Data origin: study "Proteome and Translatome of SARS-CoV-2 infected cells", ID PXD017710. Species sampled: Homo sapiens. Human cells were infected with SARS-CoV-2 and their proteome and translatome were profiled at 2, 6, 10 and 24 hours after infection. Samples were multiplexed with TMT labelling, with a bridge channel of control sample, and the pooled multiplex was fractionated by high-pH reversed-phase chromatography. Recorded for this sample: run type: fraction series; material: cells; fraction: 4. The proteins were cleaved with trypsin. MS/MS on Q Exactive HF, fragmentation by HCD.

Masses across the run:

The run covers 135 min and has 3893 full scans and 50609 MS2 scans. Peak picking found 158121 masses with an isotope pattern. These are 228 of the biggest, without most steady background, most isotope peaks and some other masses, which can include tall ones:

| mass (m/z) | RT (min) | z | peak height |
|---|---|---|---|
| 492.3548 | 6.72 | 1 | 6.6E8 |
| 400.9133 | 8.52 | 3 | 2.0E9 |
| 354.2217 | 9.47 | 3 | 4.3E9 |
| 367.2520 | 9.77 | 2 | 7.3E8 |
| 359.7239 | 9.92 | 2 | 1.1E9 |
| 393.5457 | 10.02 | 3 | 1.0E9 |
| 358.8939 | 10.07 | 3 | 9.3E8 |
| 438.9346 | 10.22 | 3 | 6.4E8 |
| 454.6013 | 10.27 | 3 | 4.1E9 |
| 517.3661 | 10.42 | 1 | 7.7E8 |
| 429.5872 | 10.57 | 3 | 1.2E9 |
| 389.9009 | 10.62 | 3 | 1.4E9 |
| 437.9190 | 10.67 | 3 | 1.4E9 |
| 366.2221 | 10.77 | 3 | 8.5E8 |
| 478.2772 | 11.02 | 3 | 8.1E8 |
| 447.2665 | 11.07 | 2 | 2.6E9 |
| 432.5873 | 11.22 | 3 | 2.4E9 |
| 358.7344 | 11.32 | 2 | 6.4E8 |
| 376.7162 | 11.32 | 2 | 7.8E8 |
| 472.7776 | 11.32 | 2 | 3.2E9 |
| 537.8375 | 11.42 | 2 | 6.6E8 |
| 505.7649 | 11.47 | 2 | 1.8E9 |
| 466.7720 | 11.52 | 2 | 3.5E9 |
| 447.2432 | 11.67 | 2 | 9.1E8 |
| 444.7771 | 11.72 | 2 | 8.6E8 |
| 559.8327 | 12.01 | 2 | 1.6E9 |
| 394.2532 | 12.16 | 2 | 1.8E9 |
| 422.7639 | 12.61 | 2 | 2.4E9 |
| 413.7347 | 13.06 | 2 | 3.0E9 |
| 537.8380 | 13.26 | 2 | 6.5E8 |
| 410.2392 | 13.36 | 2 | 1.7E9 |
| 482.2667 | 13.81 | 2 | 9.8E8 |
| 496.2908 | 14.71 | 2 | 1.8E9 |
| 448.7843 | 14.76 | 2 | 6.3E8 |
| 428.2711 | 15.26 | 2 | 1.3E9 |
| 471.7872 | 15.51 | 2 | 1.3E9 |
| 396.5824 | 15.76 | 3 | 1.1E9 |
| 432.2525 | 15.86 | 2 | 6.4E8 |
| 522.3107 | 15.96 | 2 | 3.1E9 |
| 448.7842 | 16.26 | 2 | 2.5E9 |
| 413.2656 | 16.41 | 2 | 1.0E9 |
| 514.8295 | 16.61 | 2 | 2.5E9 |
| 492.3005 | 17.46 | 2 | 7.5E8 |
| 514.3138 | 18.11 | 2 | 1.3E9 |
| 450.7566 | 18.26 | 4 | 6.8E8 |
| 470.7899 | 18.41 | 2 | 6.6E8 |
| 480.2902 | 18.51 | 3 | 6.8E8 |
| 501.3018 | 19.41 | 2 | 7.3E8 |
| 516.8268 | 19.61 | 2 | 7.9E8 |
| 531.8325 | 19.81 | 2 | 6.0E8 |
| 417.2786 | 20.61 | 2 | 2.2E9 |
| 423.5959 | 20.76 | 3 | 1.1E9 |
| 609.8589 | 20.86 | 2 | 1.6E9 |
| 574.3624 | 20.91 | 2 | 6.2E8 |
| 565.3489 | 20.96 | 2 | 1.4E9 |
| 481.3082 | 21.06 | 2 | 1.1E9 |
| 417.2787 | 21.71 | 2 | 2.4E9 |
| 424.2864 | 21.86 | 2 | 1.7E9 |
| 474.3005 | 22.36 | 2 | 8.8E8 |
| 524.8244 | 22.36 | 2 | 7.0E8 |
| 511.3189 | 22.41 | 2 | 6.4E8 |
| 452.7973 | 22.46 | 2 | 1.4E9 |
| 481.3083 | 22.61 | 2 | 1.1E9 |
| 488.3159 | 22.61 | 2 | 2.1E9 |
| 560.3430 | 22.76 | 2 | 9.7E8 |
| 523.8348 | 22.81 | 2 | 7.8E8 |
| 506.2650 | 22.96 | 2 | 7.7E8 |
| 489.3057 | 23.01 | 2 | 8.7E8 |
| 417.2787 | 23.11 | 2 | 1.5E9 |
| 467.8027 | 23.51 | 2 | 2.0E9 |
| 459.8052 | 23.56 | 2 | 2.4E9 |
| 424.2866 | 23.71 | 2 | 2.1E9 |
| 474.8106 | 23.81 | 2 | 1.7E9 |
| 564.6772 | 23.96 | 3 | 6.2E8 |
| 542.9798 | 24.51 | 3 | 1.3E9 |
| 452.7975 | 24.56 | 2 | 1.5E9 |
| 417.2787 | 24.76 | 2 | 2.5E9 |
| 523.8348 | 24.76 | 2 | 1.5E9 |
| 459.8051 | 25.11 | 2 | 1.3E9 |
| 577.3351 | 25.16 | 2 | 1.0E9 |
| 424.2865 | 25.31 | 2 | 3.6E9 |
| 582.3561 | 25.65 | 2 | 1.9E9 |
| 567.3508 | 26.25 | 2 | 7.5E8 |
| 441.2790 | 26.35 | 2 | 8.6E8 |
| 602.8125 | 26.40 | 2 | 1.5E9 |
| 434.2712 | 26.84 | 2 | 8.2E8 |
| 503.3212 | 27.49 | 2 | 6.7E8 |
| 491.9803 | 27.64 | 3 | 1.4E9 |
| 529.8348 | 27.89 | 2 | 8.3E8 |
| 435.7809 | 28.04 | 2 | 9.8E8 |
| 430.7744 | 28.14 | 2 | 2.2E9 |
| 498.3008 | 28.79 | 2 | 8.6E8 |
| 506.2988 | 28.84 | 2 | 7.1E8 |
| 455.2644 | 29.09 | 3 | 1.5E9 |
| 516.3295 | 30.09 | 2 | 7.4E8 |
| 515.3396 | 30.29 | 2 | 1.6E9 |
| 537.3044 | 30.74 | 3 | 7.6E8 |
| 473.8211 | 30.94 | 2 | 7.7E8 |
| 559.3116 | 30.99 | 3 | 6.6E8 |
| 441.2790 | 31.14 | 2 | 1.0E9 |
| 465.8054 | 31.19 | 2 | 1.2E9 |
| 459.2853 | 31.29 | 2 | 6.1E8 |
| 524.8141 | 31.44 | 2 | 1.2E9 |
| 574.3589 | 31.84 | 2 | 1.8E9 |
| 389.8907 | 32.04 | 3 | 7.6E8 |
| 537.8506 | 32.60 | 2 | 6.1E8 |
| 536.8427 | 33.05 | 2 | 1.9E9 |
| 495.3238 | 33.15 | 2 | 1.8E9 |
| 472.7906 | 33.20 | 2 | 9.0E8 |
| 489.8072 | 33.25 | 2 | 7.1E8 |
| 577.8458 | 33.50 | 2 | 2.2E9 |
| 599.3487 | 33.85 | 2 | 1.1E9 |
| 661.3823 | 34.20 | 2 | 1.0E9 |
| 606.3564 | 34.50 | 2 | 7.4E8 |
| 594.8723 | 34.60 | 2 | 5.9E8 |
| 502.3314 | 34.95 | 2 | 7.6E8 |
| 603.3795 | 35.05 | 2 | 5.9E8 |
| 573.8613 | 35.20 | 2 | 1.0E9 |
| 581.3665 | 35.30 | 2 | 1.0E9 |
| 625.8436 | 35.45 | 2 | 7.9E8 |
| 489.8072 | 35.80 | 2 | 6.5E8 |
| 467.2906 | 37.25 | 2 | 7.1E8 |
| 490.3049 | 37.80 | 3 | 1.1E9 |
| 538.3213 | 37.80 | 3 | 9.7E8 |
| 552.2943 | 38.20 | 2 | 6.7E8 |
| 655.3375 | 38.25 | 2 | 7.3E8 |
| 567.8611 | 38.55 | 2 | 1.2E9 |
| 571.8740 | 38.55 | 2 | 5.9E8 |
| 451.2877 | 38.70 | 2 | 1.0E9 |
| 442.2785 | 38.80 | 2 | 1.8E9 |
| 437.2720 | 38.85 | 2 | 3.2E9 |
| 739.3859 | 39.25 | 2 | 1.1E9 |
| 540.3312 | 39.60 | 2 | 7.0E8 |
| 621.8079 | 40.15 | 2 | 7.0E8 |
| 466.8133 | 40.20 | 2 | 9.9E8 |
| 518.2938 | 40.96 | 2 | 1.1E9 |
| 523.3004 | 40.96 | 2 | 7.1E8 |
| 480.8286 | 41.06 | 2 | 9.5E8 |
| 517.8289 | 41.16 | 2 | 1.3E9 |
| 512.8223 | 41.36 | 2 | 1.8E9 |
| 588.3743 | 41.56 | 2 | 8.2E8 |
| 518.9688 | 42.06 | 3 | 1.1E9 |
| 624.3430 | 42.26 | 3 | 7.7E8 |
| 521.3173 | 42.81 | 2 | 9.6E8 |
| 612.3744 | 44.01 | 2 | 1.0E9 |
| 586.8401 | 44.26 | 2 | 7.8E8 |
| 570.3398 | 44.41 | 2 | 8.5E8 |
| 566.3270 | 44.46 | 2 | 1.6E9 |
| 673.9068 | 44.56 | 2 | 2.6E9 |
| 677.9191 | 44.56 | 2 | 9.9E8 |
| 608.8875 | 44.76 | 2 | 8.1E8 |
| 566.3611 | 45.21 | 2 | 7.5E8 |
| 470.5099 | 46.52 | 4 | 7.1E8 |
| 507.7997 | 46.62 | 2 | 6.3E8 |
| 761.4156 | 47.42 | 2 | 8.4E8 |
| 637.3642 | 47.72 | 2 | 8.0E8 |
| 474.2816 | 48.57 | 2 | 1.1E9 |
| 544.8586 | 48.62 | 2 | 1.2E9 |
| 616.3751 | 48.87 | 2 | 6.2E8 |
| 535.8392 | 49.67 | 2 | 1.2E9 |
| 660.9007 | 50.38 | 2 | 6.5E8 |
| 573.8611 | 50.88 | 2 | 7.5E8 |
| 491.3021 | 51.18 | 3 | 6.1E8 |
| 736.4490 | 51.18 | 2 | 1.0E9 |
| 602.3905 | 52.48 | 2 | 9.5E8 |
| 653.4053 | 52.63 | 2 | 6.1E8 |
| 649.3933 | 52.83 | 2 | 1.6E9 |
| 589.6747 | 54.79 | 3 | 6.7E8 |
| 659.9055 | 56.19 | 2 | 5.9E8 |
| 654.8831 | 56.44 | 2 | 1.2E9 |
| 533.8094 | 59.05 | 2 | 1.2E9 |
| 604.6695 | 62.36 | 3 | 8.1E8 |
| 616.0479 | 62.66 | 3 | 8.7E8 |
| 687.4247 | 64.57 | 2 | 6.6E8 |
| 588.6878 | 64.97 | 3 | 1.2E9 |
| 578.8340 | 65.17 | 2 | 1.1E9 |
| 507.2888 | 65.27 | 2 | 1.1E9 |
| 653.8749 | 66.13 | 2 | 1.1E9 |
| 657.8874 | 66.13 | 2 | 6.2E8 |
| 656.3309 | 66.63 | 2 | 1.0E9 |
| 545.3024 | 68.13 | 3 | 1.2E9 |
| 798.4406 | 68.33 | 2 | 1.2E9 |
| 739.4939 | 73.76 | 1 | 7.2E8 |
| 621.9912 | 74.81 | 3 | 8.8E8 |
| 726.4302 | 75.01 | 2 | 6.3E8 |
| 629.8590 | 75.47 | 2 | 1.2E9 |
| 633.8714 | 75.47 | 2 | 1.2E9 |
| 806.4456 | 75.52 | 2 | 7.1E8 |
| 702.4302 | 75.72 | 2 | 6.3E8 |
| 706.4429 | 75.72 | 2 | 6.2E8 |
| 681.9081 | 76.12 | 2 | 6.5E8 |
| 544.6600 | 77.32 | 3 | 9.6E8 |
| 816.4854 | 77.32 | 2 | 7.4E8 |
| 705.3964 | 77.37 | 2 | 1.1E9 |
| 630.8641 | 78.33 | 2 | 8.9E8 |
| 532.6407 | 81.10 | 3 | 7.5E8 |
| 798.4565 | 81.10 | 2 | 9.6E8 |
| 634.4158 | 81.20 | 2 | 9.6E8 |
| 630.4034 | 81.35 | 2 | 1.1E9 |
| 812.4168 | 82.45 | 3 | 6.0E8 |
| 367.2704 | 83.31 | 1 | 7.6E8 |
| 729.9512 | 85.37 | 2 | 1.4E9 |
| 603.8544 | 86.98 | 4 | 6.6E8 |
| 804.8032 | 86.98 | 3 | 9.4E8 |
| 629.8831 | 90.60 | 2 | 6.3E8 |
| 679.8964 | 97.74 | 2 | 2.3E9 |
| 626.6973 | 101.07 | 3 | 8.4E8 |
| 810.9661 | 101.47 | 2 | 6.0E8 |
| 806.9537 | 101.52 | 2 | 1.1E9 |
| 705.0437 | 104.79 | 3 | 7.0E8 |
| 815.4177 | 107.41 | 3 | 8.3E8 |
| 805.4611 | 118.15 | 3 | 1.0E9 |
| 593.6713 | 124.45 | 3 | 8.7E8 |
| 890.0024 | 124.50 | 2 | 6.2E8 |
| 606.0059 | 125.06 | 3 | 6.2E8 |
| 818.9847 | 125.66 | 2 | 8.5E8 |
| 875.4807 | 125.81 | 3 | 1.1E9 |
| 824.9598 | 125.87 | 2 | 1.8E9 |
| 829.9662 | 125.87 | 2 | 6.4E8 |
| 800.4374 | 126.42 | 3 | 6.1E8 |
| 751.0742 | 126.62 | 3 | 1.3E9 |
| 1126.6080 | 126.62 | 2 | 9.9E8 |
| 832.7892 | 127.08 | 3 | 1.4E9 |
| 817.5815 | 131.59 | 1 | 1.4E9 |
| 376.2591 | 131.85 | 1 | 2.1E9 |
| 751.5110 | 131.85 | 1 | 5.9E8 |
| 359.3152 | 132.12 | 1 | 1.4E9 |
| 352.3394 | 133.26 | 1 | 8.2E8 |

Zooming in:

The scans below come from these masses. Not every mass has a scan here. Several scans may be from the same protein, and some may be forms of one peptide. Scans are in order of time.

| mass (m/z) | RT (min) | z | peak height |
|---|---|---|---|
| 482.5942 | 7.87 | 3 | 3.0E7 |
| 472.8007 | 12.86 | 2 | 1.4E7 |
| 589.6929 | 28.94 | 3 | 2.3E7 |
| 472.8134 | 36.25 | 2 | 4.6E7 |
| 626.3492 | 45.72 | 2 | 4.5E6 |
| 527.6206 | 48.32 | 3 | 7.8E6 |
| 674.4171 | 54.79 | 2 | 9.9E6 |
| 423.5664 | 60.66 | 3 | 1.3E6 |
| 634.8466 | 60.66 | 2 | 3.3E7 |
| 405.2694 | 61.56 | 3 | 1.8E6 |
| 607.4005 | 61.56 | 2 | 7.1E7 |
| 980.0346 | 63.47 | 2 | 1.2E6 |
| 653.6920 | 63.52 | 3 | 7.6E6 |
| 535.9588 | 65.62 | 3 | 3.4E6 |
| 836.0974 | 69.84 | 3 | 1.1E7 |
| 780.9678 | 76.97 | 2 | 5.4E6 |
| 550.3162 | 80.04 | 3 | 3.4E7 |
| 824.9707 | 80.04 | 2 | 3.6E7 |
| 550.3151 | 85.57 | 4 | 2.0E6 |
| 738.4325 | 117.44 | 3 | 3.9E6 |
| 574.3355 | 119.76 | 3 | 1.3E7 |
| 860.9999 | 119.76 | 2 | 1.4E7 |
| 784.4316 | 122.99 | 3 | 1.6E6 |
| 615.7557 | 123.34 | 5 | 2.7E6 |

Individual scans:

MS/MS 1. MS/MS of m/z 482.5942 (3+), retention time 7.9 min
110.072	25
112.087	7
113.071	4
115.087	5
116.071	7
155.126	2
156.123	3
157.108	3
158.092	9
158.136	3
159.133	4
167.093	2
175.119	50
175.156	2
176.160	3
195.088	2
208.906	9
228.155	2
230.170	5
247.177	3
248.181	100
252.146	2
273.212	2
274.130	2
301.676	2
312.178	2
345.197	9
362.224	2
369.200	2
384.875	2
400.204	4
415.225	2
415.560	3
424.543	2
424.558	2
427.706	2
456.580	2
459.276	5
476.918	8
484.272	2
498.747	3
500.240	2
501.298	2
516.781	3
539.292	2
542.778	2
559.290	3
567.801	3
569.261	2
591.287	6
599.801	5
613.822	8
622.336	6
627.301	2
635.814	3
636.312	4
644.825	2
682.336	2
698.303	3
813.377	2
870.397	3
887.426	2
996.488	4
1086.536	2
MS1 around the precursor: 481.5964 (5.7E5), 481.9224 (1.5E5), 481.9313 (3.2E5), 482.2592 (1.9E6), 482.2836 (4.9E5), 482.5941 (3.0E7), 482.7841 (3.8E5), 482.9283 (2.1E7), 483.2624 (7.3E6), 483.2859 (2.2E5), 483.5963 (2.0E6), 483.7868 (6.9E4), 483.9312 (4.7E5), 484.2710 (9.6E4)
Fragment ions: no assignments
Call: none found

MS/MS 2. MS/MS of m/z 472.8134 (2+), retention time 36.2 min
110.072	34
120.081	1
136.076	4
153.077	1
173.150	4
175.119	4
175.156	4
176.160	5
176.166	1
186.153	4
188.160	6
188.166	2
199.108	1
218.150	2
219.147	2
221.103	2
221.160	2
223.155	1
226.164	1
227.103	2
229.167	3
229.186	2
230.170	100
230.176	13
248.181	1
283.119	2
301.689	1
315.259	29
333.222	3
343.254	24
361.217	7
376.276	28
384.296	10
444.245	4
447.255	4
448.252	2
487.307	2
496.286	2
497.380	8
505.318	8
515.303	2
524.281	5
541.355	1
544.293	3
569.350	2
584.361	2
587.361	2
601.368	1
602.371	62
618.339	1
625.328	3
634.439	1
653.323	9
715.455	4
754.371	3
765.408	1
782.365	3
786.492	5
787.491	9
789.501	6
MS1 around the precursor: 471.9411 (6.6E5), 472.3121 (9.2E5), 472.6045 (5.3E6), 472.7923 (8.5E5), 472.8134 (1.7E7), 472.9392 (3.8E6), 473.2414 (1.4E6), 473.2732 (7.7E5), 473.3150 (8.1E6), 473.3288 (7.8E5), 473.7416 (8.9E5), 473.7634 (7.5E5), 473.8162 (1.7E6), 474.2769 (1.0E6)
Fragment ions: no assignments
Call: no peptide assigned

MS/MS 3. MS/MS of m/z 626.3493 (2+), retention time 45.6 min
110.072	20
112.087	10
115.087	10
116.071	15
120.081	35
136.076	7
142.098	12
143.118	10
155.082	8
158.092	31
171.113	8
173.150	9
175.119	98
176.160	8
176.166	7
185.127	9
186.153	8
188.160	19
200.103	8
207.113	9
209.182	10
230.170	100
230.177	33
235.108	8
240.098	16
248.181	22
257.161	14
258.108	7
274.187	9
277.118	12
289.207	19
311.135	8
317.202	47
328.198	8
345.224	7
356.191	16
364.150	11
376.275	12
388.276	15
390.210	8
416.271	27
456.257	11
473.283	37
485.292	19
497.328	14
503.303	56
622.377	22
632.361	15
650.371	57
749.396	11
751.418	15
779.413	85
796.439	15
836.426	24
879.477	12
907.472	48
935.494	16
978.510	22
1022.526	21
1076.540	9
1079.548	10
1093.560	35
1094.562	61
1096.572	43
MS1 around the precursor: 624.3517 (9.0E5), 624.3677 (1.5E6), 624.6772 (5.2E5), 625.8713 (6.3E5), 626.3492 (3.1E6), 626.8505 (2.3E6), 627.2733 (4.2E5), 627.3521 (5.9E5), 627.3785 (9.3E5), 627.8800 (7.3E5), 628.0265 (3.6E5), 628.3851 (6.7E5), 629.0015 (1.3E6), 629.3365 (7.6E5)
Fragment ions: 230.170 -> whole tag, 175.119 -> y1, 779.413 -> b5, 650.371 -> b4, 503.303 -> b3, 907.472 -> b6, 317.202 -> b1, 473.283 -> y4, 120.081 -> immonium F, 158.092 -> y1-NH3, 416.271 -> b2, 836.426 -> y7, 622.377 -> a4, 978.510 -> b7, 485.292 -> b3-H2O, 289.207 -> a1, 935.494 -> y8, 240.098 -> internal-EQ-H2O, 388.276 -> a2, 632.361 -> b4-H2O, 751.418 -> a5, 257.161 -> y2-NH3, 277.118 -> internal-FE, 879.477 -> a6, 749.396 -> y6, 456.257 -> y4-NH3, 364.150 -> internal-SFE, 112.087 -> immonium R-NH3, 143.118 -> internal-AV-CO, 207.113 -> internal-SF-CO, 274.187 -> y2, 235.108 -> internal-SF, 328.198 -> y3-NH3, 200.103 -> internal-QA, 171.113 -> internal-AV, 258.108 -> internal-EQ, 345.224 -> y3
Call: (+229.16)-SVSFEQAVR
P(correct): 0.99
Runners-up: n/a
Protein: KRR1 small subunit processome component homolog (KRR1, Q13601)

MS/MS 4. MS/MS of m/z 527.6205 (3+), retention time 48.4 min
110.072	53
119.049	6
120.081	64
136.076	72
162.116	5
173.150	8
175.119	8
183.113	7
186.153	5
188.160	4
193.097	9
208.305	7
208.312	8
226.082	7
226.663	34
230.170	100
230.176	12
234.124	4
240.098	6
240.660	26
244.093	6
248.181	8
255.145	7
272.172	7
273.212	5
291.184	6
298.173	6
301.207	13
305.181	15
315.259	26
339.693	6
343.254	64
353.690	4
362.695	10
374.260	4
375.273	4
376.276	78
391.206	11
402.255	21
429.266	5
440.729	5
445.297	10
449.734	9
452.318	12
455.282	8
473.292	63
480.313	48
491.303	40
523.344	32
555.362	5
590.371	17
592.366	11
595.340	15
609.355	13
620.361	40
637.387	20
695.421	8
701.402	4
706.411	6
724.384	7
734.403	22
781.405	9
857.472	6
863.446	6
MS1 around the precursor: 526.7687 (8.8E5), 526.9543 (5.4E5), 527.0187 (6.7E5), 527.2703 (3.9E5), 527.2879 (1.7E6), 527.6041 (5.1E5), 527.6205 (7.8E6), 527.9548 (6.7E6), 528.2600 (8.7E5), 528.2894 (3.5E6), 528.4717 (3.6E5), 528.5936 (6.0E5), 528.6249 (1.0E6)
Fragment ions: 230.170 -> whole tag, 376.276 -> y1, 136.076 -> immonium Y, 343.254 -> b1, 120.081 -> immonium F, 110.072 -> immonium H, 480.313 -> b2, 620.361 -> y3-NH3, 523.344 -> y2, 240.660 -> b2 2+, 315.259 -> a1, 637.387 -> y3, 305.181 -> b3 2+, 609.355 -> b3, 452.318 -> a2, 391.206 -> b5 2+, 362.695 -> b4 2+, 781.405 -> b5, 724.384 -> b4, 857.472 -> y5, 353.690 -> b4-H2O 2+
Call: (+229.16)-IHEN(+0.98)GYNFK(+229.16)
P(correct): 0.99
Runners-up: n/a
Protein: Serine/threonine-protein kinase Nek7 (NEK7, Q8TDX7) (or a close relative)

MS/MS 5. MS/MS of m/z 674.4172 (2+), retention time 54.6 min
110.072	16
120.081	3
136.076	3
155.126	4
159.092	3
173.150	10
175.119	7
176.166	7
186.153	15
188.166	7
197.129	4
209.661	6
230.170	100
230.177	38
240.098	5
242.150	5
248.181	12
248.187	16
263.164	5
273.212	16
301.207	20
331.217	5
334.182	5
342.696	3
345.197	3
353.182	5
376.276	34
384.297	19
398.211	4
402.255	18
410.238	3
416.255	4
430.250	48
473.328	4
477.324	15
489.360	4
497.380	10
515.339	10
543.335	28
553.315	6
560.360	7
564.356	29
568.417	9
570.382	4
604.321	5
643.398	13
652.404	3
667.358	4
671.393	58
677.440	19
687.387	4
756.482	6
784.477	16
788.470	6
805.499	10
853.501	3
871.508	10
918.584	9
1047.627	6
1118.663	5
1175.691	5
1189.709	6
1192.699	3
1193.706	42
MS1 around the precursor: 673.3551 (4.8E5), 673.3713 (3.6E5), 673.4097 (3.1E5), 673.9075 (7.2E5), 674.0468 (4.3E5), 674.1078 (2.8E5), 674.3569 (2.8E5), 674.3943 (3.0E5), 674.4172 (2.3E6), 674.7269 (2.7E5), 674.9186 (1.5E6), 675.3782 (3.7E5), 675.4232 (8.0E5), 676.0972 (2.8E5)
Fragment ions: 230.170 -> whole tag, 671.393 -> b4, 430.250 -> b2, 376.276 -> y1, 564.356 -> y3, 543.335 -> b3, 301.207 -> b1, 677.440 -> y4, 402.255 -> a2, 273.212 -> a1, 784.477 -> b5, 477.324 -> y2, 643.398 -> a4, 871.508 -> b6, 515.339 -> a3, 805.499 -> y5, 918.584 -> y6, 1047.627 -> y7, 756.482 -> a5, 788.470 -> y5-NH3, 242.150 -> internal-LQ, 853.501 -> b6-H2O
Call: (+229.16)-AELQISTK(+229.16)
P(correct): 0.99
Runners-up: n/a
Protein: Palmdelphin (PALMD, Q9NP74)

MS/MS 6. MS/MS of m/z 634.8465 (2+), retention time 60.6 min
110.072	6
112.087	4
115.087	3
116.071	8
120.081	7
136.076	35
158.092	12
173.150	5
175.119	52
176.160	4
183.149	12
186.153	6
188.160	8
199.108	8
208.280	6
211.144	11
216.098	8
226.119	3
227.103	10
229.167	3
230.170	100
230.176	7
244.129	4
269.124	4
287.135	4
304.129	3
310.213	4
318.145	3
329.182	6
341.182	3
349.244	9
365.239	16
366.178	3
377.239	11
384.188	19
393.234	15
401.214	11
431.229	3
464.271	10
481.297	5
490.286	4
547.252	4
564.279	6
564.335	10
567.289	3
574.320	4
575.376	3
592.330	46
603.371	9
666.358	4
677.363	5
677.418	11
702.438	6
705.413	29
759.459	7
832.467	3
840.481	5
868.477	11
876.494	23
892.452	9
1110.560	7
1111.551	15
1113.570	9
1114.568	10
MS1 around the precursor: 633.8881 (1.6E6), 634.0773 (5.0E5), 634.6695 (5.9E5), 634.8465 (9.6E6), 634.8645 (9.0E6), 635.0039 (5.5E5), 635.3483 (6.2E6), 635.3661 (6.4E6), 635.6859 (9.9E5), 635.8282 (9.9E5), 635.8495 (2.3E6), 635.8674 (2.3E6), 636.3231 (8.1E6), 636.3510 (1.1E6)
Fragment ions: 230.170 -> whole tag, 175.119 -> y1, 592.330 -> b3, 136.076 -> immonium Y, 705.413 -> b4, 384.188 -> y3-NH3, 158.092 -> y1-NH3, 677.418 -> a4, 377.239 -> b1, 401.214 -> y3, 868.477 -> b5, 227.103 -> internal-PE, 564.335 -> a3, 464.271 -> b2, 349.244 -> a1, 892.452 -> y7, 216.098 -> internal-SQ, 199.108 -> internal-PE-CO, 120.081 -> immonium F, 564.279 -> y4, 329.182 -> internal-SQL, 677.363 -> y5, 840.481 -> a5, 574.320 -> b3-H2O, 547.252 -> y4-NH3, 112.087 -> immonium R-NH3, 287.135 -> y2-NH3
Call: (+229.16)-FSQLYPER
P(correct): 0.99
Runners-up: n/a
Protein: Lanosterol synthase (LSS, P48449)
Probable co-eluting peptide: (+229.16)-YPIVGYTAR/2 at m/z 634.86, with 490.286 -> b2, 567.289 -> y5, 603.371 -> b3, 666.358 -> y6, 702.438 -> b4, 759.459 -> b5, 876.494 -> y8

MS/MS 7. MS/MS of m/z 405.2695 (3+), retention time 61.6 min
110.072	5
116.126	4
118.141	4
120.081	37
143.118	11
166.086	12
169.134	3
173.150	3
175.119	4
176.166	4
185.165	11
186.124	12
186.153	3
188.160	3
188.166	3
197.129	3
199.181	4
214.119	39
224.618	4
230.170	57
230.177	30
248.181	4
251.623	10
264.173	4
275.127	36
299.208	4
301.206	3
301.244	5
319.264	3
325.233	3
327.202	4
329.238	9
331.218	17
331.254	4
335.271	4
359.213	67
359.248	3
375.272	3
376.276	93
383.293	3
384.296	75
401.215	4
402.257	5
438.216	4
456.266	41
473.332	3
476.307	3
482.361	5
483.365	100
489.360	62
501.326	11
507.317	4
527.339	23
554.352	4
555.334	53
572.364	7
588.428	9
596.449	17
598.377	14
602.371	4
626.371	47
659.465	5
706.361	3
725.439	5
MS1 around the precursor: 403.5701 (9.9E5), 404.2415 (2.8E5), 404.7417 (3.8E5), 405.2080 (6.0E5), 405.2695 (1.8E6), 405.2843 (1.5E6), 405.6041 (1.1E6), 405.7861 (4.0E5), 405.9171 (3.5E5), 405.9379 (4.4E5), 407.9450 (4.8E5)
Fragment ions: 376.276 -> y1, 359.213 -> b1, 489.360 -> y2, 230.170 -> whole tag, 555.334 -> b3, 626.371 -> b4, 456.266 -> b2, 527.339 -> a3, 331.218 -> a1, 598.377 -> a4, 588.428 -> y3, 725.439 -> b5, 659.465 -> y4, 169.134 -> internal-PV-CO, 197.129 -> internal-PV, 359.248 -> y1-NH3
Call: (+229.16)-EPVAVLK(+229.16)
P(correct): 0.99
Runners-up: n/a
Protein: Beta-hexosaminidase subunit beta (HEXB, P07686)

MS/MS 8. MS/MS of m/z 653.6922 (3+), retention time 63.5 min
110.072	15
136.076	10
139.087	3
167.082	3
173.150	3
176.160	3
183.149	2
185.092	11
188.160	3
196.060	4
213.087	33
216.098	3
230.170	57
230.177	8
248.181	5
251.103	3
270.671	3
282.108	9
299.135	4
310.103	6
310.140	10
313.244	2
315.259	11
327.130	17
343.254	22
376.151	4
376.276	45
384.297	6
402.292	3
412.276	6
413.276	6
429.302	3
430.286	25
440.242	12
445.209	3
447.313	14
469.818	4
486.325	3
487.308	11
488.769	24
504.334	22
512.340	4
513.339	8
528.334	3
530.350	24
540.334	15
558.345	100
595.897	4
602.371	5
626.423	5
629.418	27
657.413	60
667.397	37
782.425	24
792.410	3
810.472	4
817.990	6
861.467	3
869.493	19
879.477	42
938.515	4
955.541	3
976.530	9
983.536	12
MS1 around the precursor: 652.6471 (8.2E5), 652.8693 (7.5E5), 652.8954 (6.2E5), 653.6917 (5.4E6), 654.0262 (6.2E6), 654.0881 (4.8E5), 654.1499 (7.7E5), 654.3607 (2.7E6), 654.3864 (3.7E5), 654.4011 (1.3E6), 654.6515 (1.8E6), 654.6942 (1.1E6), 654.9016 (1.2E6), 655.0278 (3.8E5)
Fragment ions: 558.345 -> b3, 657.413 -> b4, 230.170 -> whole tag, 376.276 -> y1, 879.477 -> y5, 667.397 -> y3, 213.087 -> internal-PD, 629.418 -> a4, 430.286 -> b2, 488.769 -> y6 2+, 530.350 -> a3, 782.425 -> y4, 504.334 -> y2, 343.254 -> b1, 869.493 -> b6, 327.130 -> internal-PDN, 540.334 -> b3-H2O, 983.536 -> b7, 440.242 -> y5 2+, 487.308 -> y2-NH3, 185.092 -> internal-PD-CO, 315.259 -> a1, 310.140 -> internal-PPD, 136.076 -> immonium Y, 976.530 -> y6, 412.276 -> b2-H2O, 376.151 -> internal-PDY, 861.467 -> y5-H2O, 955.541 -> a7, 216.098 -> internal-SQ, 402.292 -> a2, 486.325 -> y2-H2O
Call: (+229.16)-LSQVPDNPPDYQK(+229.16)
P(correct): 0.99
Runners-up: n/a
Protein: Lanosterol synthase (LSS, P48449)

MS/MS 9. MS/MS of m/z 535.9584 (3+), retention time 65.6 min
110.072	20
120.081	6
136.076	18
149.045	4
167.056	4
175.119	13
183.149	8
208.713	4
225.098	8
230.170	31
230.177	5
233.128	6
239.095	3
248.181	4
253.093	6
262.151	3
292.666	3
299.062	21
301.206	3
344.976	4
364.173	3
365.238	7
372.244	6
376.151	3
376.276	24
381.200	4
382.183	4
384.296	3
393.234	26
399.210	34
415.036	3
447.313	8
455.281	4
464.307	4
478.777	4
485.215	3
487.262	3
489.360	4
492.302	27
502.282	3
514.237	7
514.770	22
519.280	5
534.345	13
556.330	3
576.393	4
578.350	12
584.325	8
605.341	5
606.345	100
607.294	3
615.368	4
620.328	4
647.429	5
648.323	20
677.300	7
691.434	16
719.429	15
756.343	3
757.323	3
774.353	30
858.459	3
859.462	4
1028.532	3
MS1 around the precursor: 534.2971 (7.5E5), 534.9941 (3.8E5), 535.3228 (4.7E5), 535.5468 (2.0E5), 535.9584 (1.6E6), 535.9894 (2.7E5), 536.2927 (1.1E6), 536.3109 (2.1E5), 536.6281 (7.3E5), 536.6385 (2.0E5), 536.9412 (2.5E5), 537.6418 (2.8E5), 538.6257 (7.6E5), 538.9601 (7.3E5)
Fragment ions: 606.345 -> b3, 399.210 -> y3, 230.170 -> whole tag, 774.353 -> y6, 492.302 -> b2, 393.234 -> b1, 110.072 -> immonium H, 136.076 -> immonium Y, 691.434 -> a4, 719.429 -> b4, 175.119 -> y1, 578.350 -> a3, 225.098 -> internal-HS, 365.238 -> a1, 677.300 -> y5, 514.237 -> y4, 253.093 -> internal-DH, 382.183 -> y3-NH3, 464.307 -> a2, 381.200 -> y3-H2O, 262.151 -> y2, 757.323 -> y6-NH3, 376.151 -> internal-PYD, 756.343 -> y6-H2O
Call: (+229.16)-YVNILPYDHSR
P(correct): 0.99
Runners-up: n/a
Protein: Receptor-type tyrosine-protein phosphatase alpha (PTPRA, P18433)

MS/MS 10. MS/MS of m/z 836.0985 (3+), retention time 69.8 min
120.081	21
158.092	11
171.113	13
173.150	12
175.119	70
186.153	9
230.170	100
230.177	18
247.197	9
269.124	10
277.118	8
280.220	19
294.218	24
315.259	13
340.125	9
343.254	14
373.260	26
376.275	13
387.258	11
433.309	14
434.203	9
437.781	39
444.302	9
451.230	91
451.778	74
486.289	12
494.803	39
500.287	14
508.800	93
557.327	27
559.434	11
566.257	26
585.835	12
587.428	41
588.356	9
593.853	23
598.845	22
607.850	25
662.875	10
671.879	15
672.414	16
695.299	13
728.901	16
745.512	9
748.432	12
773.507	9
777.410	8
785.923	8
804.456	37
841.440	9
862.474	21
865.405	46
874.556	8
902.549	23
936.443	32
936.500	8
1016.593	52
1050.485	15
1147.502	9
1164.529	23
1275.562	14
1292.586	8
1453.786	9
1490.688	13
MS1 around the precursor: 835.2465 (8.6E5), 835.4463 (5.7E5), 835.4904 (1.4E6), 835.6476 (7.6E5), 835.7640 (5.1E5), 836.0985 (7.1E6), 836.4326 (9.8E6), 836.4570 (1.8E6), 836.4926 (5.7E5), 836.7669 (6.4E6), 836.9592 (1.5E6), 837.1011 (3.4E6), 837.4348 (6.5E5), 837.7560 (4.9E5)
Fragment ions: 230.170 -> whole tag, 508.800 -> b4 2+, 451.230 -> y3, 451.778 -> b3 2+, 175.119 -> y1, 1016.593 -> b4, 865.405 -> y7, 587.428 -> b1, 936.443 -> y8, 557.327 -> b5 2+, 566.257 -> y4, 607.850 -> b6 2+, 294.218 -> b1 2+, 1164.529 -> y10, 902.549 -> b3, 598.845 -> b6-H2O 2+, 120.081 -> immonium F, 728.901 -> b8 2+, 1050.485 -> y9, 671.879 -> b7 2+, 1275.562 -> y11-NH3, 500.287 -> b4-NH3 2+, 1490.688 -> y13, 171.113 -> internal-GL, 695.299 -> y5, 387.258 -> b2 2+, 559.434 -> a1, 158.092 -> y1-NH3, 662.875 -> b7-H2O 2+, 434.203 -> y3-NH3, 1147.502 -> y10-NH3, 773.507 -> b2, 841.440 -> b11-NH3 2+, 745.512 -> a2, 874.556 -> a3, 277.118 -> internal-FE, 777.410 -> b9-NH3 2+, 1292.586 -> y11, 785.923 -> b9 2+
Call: (+229.16)-K(+229.16)WENPTQNNAGLEDFER
P(correct): 0.99
Runners-up: n/a
Protein: cAMP-dependent protein kinase catalytic subunit beta (PRKACB, P22694)

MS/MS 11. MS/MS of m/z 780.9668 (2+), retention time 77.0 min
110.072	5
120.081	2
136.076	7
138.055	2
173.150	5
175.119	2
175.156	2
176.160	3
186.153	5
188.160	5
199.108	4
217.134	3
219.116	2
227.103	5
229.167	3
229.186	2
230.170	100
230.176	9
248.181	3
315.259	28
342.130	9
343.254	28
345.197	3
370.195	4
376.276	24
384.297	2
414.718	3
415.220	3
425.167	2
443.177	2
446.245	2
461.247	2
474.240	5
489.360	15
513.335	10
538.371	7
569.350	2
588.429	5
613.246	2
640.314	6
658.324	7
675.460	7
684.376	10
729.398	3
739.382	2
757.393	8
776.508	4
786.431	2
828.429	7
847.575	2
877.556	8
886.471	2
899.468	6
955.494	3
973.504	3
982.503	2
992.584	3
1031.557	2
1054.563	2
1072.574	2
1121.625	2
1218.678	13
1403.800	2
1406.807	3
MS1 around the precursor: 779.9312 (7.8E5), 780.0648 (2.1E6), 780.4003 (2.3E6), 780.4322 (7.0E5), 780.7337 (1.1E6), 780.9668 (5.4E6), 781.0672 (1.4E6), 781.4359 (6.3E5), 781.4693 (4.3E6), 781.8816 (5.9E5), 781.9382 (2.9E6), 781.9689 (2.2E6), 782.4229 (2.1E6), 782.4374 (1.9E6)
Fragment ions: 230.170 -> whole tag, 315.259 -> a1, 343.254 -> b1, 376.276 -> y1, 489.360 -> y2, 1218.678 -> y9, 684.376 -> b4, 342.130 -> internal-PED, 877.556 -> y6, 675.460 -> y4, 588.429 -> y3, 776.508 -> y5, 973.504 -> b7, 992.584 -> y7, 955.494 -> b7-H2O, 443.177 -> internal-PEDT, 569.350 -> b3, 1072.574 -> b8, 886.471 -> b6, 1054.563 -> b8-H2O, 1121.625 -> y8
Call: (+229.16)-LPEDTTSVLK(+229.16)
P(correct): 0.99
Runners-up: n/a
Protein: Protein furry homolog-like (FRYL, O94915)
Probable co-eluting peptide: (+229.16)-DEPSVAAM(+15.99)VYPFTGDHK(+229.16)/3 at m/z 780.06, with 474.240 -> b2, 513.335 -> y2, 658.324 -> b4, 757.393 -> b5, 786.431 -> y5, 828.429 -> b6, 899.468 -> b7

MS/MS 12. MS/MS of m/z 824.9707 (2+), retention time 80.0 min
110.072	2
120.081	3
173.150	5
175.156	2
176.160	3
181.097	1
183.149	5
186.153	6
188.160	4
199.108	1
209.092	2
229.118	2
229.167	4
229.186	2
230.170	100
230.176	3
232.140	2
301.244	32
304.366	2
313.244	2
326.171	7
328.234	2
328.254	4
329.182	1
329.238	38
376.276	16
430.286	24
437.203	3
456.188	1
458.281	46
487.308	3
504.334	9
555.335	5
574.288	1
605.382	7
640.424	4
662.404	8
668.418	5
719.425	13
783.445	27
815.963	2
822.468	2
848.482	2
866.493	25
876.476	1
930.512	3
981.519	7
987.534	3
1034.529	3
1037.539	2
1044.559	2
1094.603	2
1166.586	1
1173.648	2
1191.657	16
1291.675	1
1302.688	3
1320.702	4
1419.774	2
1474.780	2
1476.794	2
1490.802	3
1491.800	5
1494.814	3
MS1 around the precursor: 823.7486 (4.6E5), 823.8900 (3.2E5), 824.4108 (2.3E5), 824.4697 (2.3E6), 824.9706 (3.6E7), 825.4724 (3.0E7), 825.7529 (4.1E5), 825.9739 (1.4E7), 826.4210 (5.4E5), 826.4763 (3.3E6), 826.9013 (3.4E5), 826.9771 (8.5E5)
Fragment ions: 230.170 -> whole tag, 458.281 -> b2, 329.238 -> b1, 301.244 -> a1, 783.445 -> b5, 866.493 -> y6, 430.286 -> a2, 376.276 -> y1, 1191.657 -> y9, 719.425 -> y5, 504.334 -> y2, 662.404 -> y4, 981.519 -> y7, 326.171 -> internal-PLD, 605.382 -> y3, 555.335 -> b3, 668.418 -> b4, 1320.702 -> y10, 640.424 -> a4, 487.308 -> y2-NH3, 987.534 -> b7, 1302.688 -> y10-H2O, 930.512 -> b6, 120.081 -> immonium F, 848.482 -> y6-H2O, 1044.559 -> b8, 1094.603 -> y8, 1173.648 -> y9-H2O, 229.118 -> internal-LD, 815.963 -> precursor-H2O 2+
Call: (+229.16)-VEPLDFGGTQK(+229.16)
P(correct): 0.99
Runners-up: n/a
Protein: Beta-hexosaminidase subunit beta (HEXB, P07686)

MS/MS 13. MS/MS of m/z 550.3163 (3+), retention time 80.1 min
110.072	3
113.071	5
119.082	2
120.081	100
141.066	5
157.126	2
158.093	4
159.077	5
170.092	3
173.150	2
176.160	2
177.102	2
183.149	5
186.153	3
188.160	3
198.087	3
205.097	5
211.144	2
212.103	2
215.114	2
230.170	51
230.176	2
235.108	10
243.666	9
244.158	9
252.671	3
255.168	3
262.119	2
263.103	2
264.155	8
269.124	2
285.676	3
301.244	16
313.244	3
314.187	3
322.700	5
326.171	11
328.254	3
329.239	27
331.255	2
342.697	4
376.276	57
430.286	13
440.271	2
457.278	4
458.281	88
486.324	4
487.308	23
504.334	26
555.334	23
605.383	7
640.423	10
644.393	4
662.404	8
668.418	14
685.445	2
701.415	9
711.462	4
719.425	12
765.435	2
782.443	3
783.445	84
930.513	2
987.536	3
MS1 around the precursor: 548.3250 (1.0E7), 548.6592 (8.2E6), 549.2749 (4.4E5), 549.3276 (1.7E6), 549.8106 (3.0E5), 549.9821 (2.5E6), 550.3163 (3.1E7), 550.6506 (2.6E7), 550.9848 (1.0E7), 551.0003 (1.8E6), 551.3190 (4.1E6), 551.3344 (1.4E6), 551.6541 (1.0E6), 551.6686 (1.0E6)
The same neutral mass as scan 12, at another charge and at about the same time. Shared peaks include scan 12's b5, b6, b7, y1, y2, y3, y4 and y5.
Fragment ions: 120.081 -> immonium F, 458.281 -> b2, 783.445 -> b5, 376.276 -> y1, 230.170 -> whole tag, 329.239 -> b1, 504.334 -> y2, 487.308 -> y2-NH3, 555.334 -> b3, 301.244 -> a1, 668.418 -> b4, 430.286 -> a2, 719.425 -> y5, 326.171 -> internal-PLD, 235.108 -> internal-DF-CO, 640.423 -> a4, 701.415 -> y5-H2O, 244.158 -> y2-NH3 2+, 662.404 -> y4, 605.383 -> y3, 141.066 -> internal-GT-H2O, 183.149 -> internal-PL-CO, 205.097 -> internal-FG, 322.700 -> y4-H2O 2+, 159.077 -> internal-GT, 644.393 -> y4-H2O, 486.324 -> y2-H2O, 252.671 -> y2 2+, 987.536 -> b7, 765.435 -> b5-H2O, 177.102 -> internal-FG-CO, 263.103 -> internal-DF, 930.513 -> b6, 440.271 -> b2-H2O, 211.144 -> internal-PL, 262.119 -> internal-FGG
Call: (+229.16)-VEPLDFGGTQK(+229.16)
P(correct): 0.99
Runners-up: n/a
Protein: Beta-hexosaminidase subunit beta (HEXB, P07686)

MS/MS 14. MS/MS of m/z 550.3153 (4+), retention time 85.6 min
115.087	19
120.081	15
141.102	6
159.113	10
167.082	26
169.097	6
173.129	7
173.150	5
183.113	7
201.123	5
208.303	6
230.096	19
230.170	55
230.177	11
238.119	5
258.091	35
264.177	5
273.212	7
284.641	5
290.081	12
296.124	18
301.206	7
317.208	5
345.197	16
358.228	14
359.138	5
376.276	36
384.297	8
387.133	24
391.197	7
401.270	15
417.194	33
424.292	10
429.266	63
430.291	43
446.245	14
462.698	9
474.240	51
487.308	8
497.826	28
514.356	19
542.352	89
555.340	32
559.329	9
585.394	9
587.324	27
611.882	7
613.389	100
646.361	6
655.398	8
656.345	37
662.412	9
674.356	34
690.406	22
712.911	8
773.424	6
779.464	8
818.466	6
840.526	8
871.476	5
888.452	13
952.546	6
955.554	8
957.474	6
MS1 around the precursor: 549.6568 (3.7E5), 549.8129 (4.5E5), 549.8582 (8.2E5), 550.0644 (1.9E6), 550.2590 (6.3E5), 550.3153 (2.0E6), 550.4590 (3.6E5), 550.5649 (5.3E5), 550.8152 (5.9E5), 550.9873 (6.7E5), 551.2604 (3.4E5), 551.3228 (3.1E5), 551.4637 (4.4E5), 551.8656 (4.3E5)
Fragment ions: no assignments
Call: unassigned

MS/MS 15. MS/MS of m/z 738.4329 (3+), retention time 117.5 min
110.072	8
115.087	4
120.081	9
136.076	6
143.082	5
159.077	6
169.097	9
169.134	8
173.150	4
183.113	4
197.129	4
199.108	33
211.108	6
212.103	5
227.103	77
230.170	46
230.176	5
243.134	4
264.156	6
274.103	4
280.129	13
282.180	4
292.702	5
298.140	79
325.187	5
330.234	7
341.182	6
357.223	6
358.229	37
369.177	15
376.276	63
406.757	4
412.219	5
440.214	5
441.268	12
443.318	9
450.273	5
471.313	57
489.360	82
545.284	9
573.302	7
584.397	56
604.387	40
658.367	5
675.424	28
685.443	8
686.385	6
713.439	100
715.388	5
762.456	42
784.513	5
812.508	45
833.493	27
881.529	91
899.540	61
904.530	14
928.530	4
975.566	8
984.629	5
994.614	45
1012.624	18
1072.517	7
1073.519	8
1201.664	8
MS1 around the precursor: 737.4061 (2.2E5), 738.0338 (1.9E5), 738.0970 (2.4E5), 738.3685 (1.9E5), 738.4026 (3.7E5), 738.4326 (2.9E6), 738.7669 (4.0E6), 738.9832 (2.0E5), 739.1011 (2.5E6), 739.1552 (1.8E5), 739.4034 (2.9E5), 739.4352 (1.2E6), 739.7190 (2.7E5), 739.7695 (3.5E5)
Fragment ions: 713.439 -> b4, 881.529 -> b6-H2O, 489.360 -> y2, 298.140 -> internal-PEA, 227.103 -> internal-PE, 376.276 -> y1, 899.540 -> b6, 471.313 -> b2, 584.397 -> b3, 230.170 -> whole tag, 994.614 -> b7-H2O, 812.508 -> b5, 762.456 -> y5, 604.387 -> y3, 358.229 -> b1, 199.108 -> internal-PE-CO, 675.424 -> y4, 833.493 -> y6, 1012.624 -> b7, 369.177 -> internal-PEAA, 904.530 -> y7, 280.129 -> internal-PEA-H2O, 443.318 -> a2, 975.566 -> y8, 1201.664 -> y10, 685.443 -> a4, 330.234 -> a1, 159.077 -> internal-AS, 143.082 -> internal-AA, 984.629 -> a7, 440.214 -> internal-PEAAA, 784.513 -> a5, 115.087 -> internal-AA-CO, 928.530 -> y16 2+, 274.103 -> internal-SAD, 243.134 -> internal-IE
Call: (+229.16)-QIIEVSLPEAAASADLK(+229.16)
P(correct): 0.99
Runners-up: n/a
Protein: TRPM8 channel-associated factor 1 (TCAF1, Q9Y4C2)

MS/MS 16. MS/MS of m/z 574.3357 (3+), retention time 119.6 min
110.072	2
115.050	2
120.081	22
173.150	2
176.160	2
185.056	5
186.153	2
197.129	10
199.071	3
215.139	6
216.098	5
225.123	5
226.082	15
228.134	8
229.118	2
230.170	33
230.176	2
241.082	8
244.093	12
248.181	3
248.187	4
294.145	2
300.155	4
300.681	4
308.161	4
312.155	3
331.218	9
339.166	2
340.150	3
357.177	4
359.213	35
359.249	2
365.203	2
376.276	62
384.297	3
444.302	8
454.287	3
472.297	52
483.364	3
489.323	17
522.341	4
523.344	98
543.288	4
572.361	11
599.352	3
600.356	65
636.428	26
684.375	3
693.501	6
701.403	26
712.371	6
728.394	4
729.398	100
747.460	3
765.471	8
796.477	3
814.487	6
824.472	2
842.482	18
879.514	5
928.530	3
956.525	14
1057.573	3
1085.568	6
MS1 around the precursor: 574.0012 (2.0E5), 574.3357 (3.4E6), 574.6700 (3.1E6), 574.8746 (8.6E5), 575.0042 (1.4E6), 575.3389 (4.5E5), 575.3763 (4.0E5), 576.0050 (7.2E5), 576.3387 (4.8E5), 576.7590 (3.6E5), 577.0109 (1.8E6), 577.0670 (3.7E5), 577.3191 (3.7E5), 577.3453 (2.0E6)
Fragment ions: 729.398 -> b4, 523.344 -> y2, 600.356 -> b3, 376.276 -> y1, 472.297 -> b2, 359.213 -> b1, 230.170 -> whole tag, 636.428 -> y3, 701.403 -> a4, 120.081 -> immonium F, 842.482 -> b5, 226.082 -> internal-NE-H2O, 956.525 -> b6, 244.093 -> internal-NE, 572.361 -> a3, 331.218 -> a1, 444.302 -> a2, 228.134 -> internal-LN, 765.471 -> y4, 712.371 -> b4-NH3, 1085.568 -> b7, 814.487 -> a5, 879.514 -> y5, 216.098 -> internal-NE-CO, 357.177 -> internal-ELN, 747.460 -> y4-H2O, 454.287 -> b2-H2O, 928.530 -> a6, 1057.573 -> a7, 339.166 -> internal-ELN-H2O, 824.472 -> b5-H2O, 359.249 -> y1-NH3
Call: (+229.16)-ELQELNELFK(+229.16)
P(correct): 0.99
Runners-up: n/a
Protein: Zinc finger CCCH domain-containing protein 15 (ZC3H15, Q8WU90)

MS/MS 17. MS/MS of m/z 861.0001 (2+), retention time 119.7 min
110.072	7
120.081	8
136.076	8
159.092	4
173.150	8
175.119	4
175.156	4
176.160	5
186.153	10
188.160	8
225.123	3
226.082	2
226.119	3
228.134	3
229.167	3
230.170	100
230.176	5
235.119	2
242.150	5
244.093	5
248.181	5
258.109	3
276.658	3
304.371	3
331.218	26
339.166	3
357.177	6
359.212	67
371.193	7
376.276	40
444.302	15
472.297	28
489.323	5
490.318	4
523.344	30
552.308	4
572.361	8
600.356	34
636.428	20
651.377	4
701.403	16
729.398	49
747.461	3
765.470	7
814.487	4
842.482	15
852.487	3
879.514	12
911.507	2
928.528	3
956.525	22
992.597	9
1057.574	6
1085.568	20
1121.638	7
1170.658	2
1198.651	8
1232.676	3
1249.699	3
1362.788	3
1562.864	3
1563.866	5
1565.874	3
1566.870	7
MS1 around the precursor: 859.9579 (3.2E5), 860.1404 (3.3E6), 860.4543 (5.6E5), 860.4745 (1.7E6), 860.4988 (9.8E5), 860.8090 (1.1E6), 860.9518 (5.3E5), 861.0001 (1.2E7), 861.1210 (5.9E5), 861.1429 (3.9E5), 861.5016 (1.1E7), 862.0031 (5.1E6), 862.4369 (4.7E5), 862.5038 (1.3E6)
The same neutral mass as scan 16, at another charge and at about the same time. The peaks in common include that scan's b5, b6, b7, y1, y2, y3, y4 and y5.
Fragment ions: 230.170 -> whole tag, 359.212 -> b1, 729.398 -> b4, 376.276 -> y1, 600.356 -> b3, 523.344 -> y2, 472.297 -> b2, 331.218 -> a1, 956.525 -> b6, 1085.568 -> b7, 636.428 -> y3, 701.403 -> a4, 842.482 -> b5, 444.302 -> a2, 879.514 -> y5, 992.597 -> y6, 1198.651 -> b8, 572.361 -> a3, 120.081 -> immonium F, 371.193 -> internal-LQE, 765.470 -> y4, 1121.638 -> y7, 357.177 -> internal-ELN, 1057.574 -> a7, 244.093 -> internal-NE, 242.150 -> internal-LQ, 814.487 -> a5, 1362.788 -> y9, 1249.699 -> y8, 928.528 -> a6, 339.166 -> internal-ELN-H2O, 747.461 -> y4-H2O, 1232.676 -> y8-NH3, 852.487 -> precursor-NH3 2+, 258.109 -> internal-QE, 228.134 -> internal-LN, 226.082 -> internal-NE-H2O, 1170.658 -> a8
Call: (+229.16)-ELQELNELFK(+229.16)
P(correct): 0.99
Runners-up: n/a
Protein: Zinc finger CCCH domain-containing protein 15 (ZC3H15, Q8WU90)

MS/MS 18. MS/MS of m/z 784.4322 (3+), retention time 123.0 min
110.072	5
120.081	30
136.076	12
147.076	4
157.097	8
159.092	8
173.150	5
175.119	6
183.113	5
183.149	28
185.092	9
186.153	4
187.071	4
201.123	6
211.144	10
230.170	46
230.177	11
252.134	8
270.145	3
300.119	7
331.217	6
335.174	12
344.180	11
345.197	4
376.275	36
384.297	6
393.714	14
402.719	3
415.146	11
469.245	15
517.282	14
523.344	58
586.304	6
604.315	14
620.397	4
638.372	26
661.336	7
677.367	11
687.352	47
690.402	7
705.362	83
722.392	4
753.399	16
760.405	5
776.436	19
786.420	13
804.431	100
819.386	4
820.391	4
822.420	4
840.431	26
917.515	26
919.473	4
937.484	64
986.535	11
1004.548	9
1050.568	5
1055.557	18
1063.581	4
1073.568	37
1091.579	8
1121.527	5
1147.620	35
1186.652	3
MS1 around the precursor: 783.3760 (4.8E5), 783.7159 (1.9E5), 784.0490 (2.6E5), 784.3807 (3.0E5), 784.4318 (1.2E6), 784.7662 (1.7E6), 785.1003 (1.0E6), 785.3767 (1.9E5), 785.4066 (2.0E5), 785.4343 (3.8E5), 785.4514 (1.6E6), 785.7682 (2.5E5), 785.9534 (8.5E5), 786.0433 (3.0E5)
Fragment ions: 804.431 -> b6, 705.362 -> b5, 937.484 -> y6, 523.344 -> y2, 687.352 -> b5-H2O, 230.170 -> whole tag, 1073.568 -> b9-H2O, 376.275 -> y1, 1147.620 -> y8, 120.081 -> immonium F, 183.149 -> internal-IP-CO, 840.431 -> y5, 638.372 -> y3, 917.515 -> b7, 776.436 -> a6, 753.399 -> y4, 469.245 -> y6 2+, 517.282 -> b3, 604.315 -> b4, 786.420 -> b6-H2O, 677.367 -> a5, 415.146 -> internal-PSDD, 986.535 -> b8-H2O, 211.144 -> internal-IP, 185.092 -> internal-PS, 1004.548 -> b8, 157.097 -> internal-PS-CO, 1091.579 -> b9, 300.119 -> internal-PSD, 201.123 -> internal-TV, 586.304 -> b4-H2O, 331.217 -> b1, 183.113 -> internal-TV-H2O, 1050.568 -> y7, 919.473 -> y6-H2O, 822.420 -> y5-H2O, 187.071 -> internal-GE, 1063.581 -> a9, 1186.652 -> b10-H2O
Call: (+229.16)-TGESTVLSSIPLPSDDFK(+229.16)
P(correct): 0.99
Runners-up: n/a
Protein: Palmdelphin (PALMD, Q9NP74)

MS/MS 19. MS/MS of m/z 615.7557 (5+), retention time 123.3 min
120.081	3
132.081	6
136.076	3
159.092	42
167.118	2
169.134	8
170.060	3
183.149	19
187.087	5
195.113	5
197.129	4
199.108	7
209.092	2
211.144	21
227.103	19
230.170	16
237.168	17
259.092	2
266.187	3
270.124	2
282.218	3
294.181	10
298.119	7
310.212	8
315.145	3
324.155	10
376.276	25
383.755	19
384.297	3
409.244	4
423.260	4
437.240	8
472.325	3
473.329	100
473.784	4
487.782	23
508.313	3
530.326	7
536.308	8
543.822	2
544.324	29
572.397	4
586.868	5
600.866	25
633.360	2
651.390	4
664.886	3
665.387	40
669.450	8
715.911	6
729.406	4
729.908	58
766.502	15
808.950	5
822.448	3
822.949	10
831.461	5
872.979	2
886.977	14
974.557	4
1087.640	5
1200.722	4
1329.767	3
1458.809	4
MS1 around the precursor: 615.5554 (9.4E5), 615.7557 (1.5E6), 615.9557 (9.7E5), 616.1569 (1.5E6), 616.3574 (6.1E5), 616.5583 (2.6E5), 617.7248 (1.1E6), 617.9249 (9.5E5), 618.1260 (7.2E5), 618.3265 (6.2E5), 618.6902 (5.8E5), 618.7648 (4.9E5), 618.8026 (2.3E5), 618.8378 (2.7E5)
Fragment ions: 473.329 -> y2, 729.908 -> b8 2+, 159.092 -> immonium W, 665.387 -> b7 2+, 544.324 -> b5 2+, 376.276 -> y1, 600.866 -> b6 2+, 487.782 -> b4 2+, 211.144 -> internal-PL, 383.755 -> y5 2+, 227.103 -> internal-PE, 183.149 -> internal-PL-CO, 237.168 -> y2 2+, 230.170 -> whole tag, 766.502 -> y5, 886.977 -> b10 2+, 822.949 -> b9 2+, 324.155 -> internal-PEP, 294.181 -> internal-VPP, 169.134 -> internal-VP-CO, 437.240 -> internal-PEPL, 536.308 -> internal-PEPLV, 310.212 -> internal-PLV, 669.450 -> y4, 199.108 -> internal-PE-CO, 195.113 -> internal-PP, 1087.640 -> b5, 1458.809 -> b8, 197.129 -> internal-VP, 423.260 -> b3 2+, 572.397 -> y3, 974.557 -> b4, 1200.722 -> b6, 315.145 -> internal-WQ, 1329.767 -> b7, 633.360 -> internal-PEPLVP, 209.092 -> internal-PE-H2O, 167.118 -> internal-PP-CO, 259.092 -> internal-EE
Call: (+229.16)-EK(+229.16)EELIEEWQPEPLVPPVPK(+229.16) with an M+1 precursor
P(correct): 0.99
Runners-up: n/a
Protein: Serine palmitoyltransferase 1 (SPTLC1, O15269)

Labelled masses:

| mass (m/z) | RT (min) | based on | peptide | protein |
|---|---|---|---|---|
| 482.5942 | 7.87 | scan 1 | unknown | - |
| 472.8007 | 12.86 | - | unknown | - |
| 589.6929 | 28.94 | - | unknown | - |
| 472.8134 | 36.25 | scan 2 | unknown | - |
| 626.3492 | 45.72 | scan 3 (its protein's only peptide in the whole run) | (+229.16)-SVSFEQAVR | KRR1 (rests on one peptide) |
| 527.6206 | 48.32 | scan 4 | (+229.16)-IHEN(+0.98)GYNFK(+229.16) | NEK7 (or a close relative) |
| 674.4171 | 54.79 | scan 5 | (+229.16)-AELQISTK(+229.16) | PALMD |
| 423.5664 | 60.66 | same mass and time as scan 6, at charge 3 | (+229.16)-FSQLYPER | LSS |
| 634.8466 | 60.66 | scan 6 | (+229.16)-FSQLYPER | LSS |
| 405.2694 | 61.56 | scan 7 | (+229.16)-EPVAVLK(+229.16) | HEXB |
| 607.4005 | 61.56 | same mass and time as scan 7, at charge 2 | (+229.16)-EPVAVLK(+229.16) | HEXB |
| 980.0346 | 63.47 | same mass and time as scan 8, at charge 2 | (+229.16)-LSQVPDNPPDYQK(+229.16) | LSS |
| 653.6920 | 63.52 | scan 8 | (+229.16)-LSQVPDNPPDYQK(+229.16) | LSS |
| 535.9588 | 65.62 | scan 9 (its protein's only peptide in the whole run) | (+229.16)-YVNILPYDHSR | PTPRA (rests on one peptide) |
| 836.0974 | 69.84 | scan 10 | (+229.16)-K(+229.16)WENPTQNNAGLEDFER | PRKACB |
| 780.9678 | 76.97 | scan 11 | (+229.16)-LPEDTTSVLK(+229.16) | FRYL |
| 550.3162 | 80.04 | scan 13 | (+229.16)-VEPLDFGGTQK(+229.16) | HEXB |
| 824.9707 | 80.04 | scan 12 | (+229.16)-VEPLDFGGTQK(+229.16) | HEXB |
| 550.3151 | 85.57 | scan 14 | unknown | - |
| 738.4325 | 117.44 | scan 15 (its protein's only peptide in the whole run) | (+229.16)-QIIEVSLPEAAASADLK(+229.16) | TCAF1 (rests on one peptide) |
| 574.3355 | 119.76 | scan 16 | (+229.16)-ELQELNELFK(+229.16) | ZC3H15 |
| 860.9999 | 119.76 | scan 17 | (+229.16)-ELQELNELFK(+229.16) | ZC3H15 |
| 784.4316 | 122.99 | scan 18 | (+229.16)-TGESTVLSSIPLPSDDFK(+229.16) | PALMD |
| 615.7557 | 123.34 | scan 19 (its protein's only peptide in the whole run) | (+229.16)-EK(+229.16)EELIEEWQPEPLVPPVPK(+229.16) with an M+1 precursor | SPTLC1 (rests on one peptide) |

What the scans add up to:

- Scans 5 and 18: 2 peptides of Palmdelphin (PALMD, Q9NP74). These scans cover residues 95-102 and 186-203 of its 551 residues.
- Scans 6 and 8: 2 peptides of Lanosterol synthase (LSS, P48449). These scans cover residues 420-432 and 719-726 of its 732 residues.
- Scans 7, 12 and 13: 2 peptides of Beta-hexosaminidase subunit beta (HEXB, P07686). These scans cover residues 155-161 and 466-476 of its 556 residues.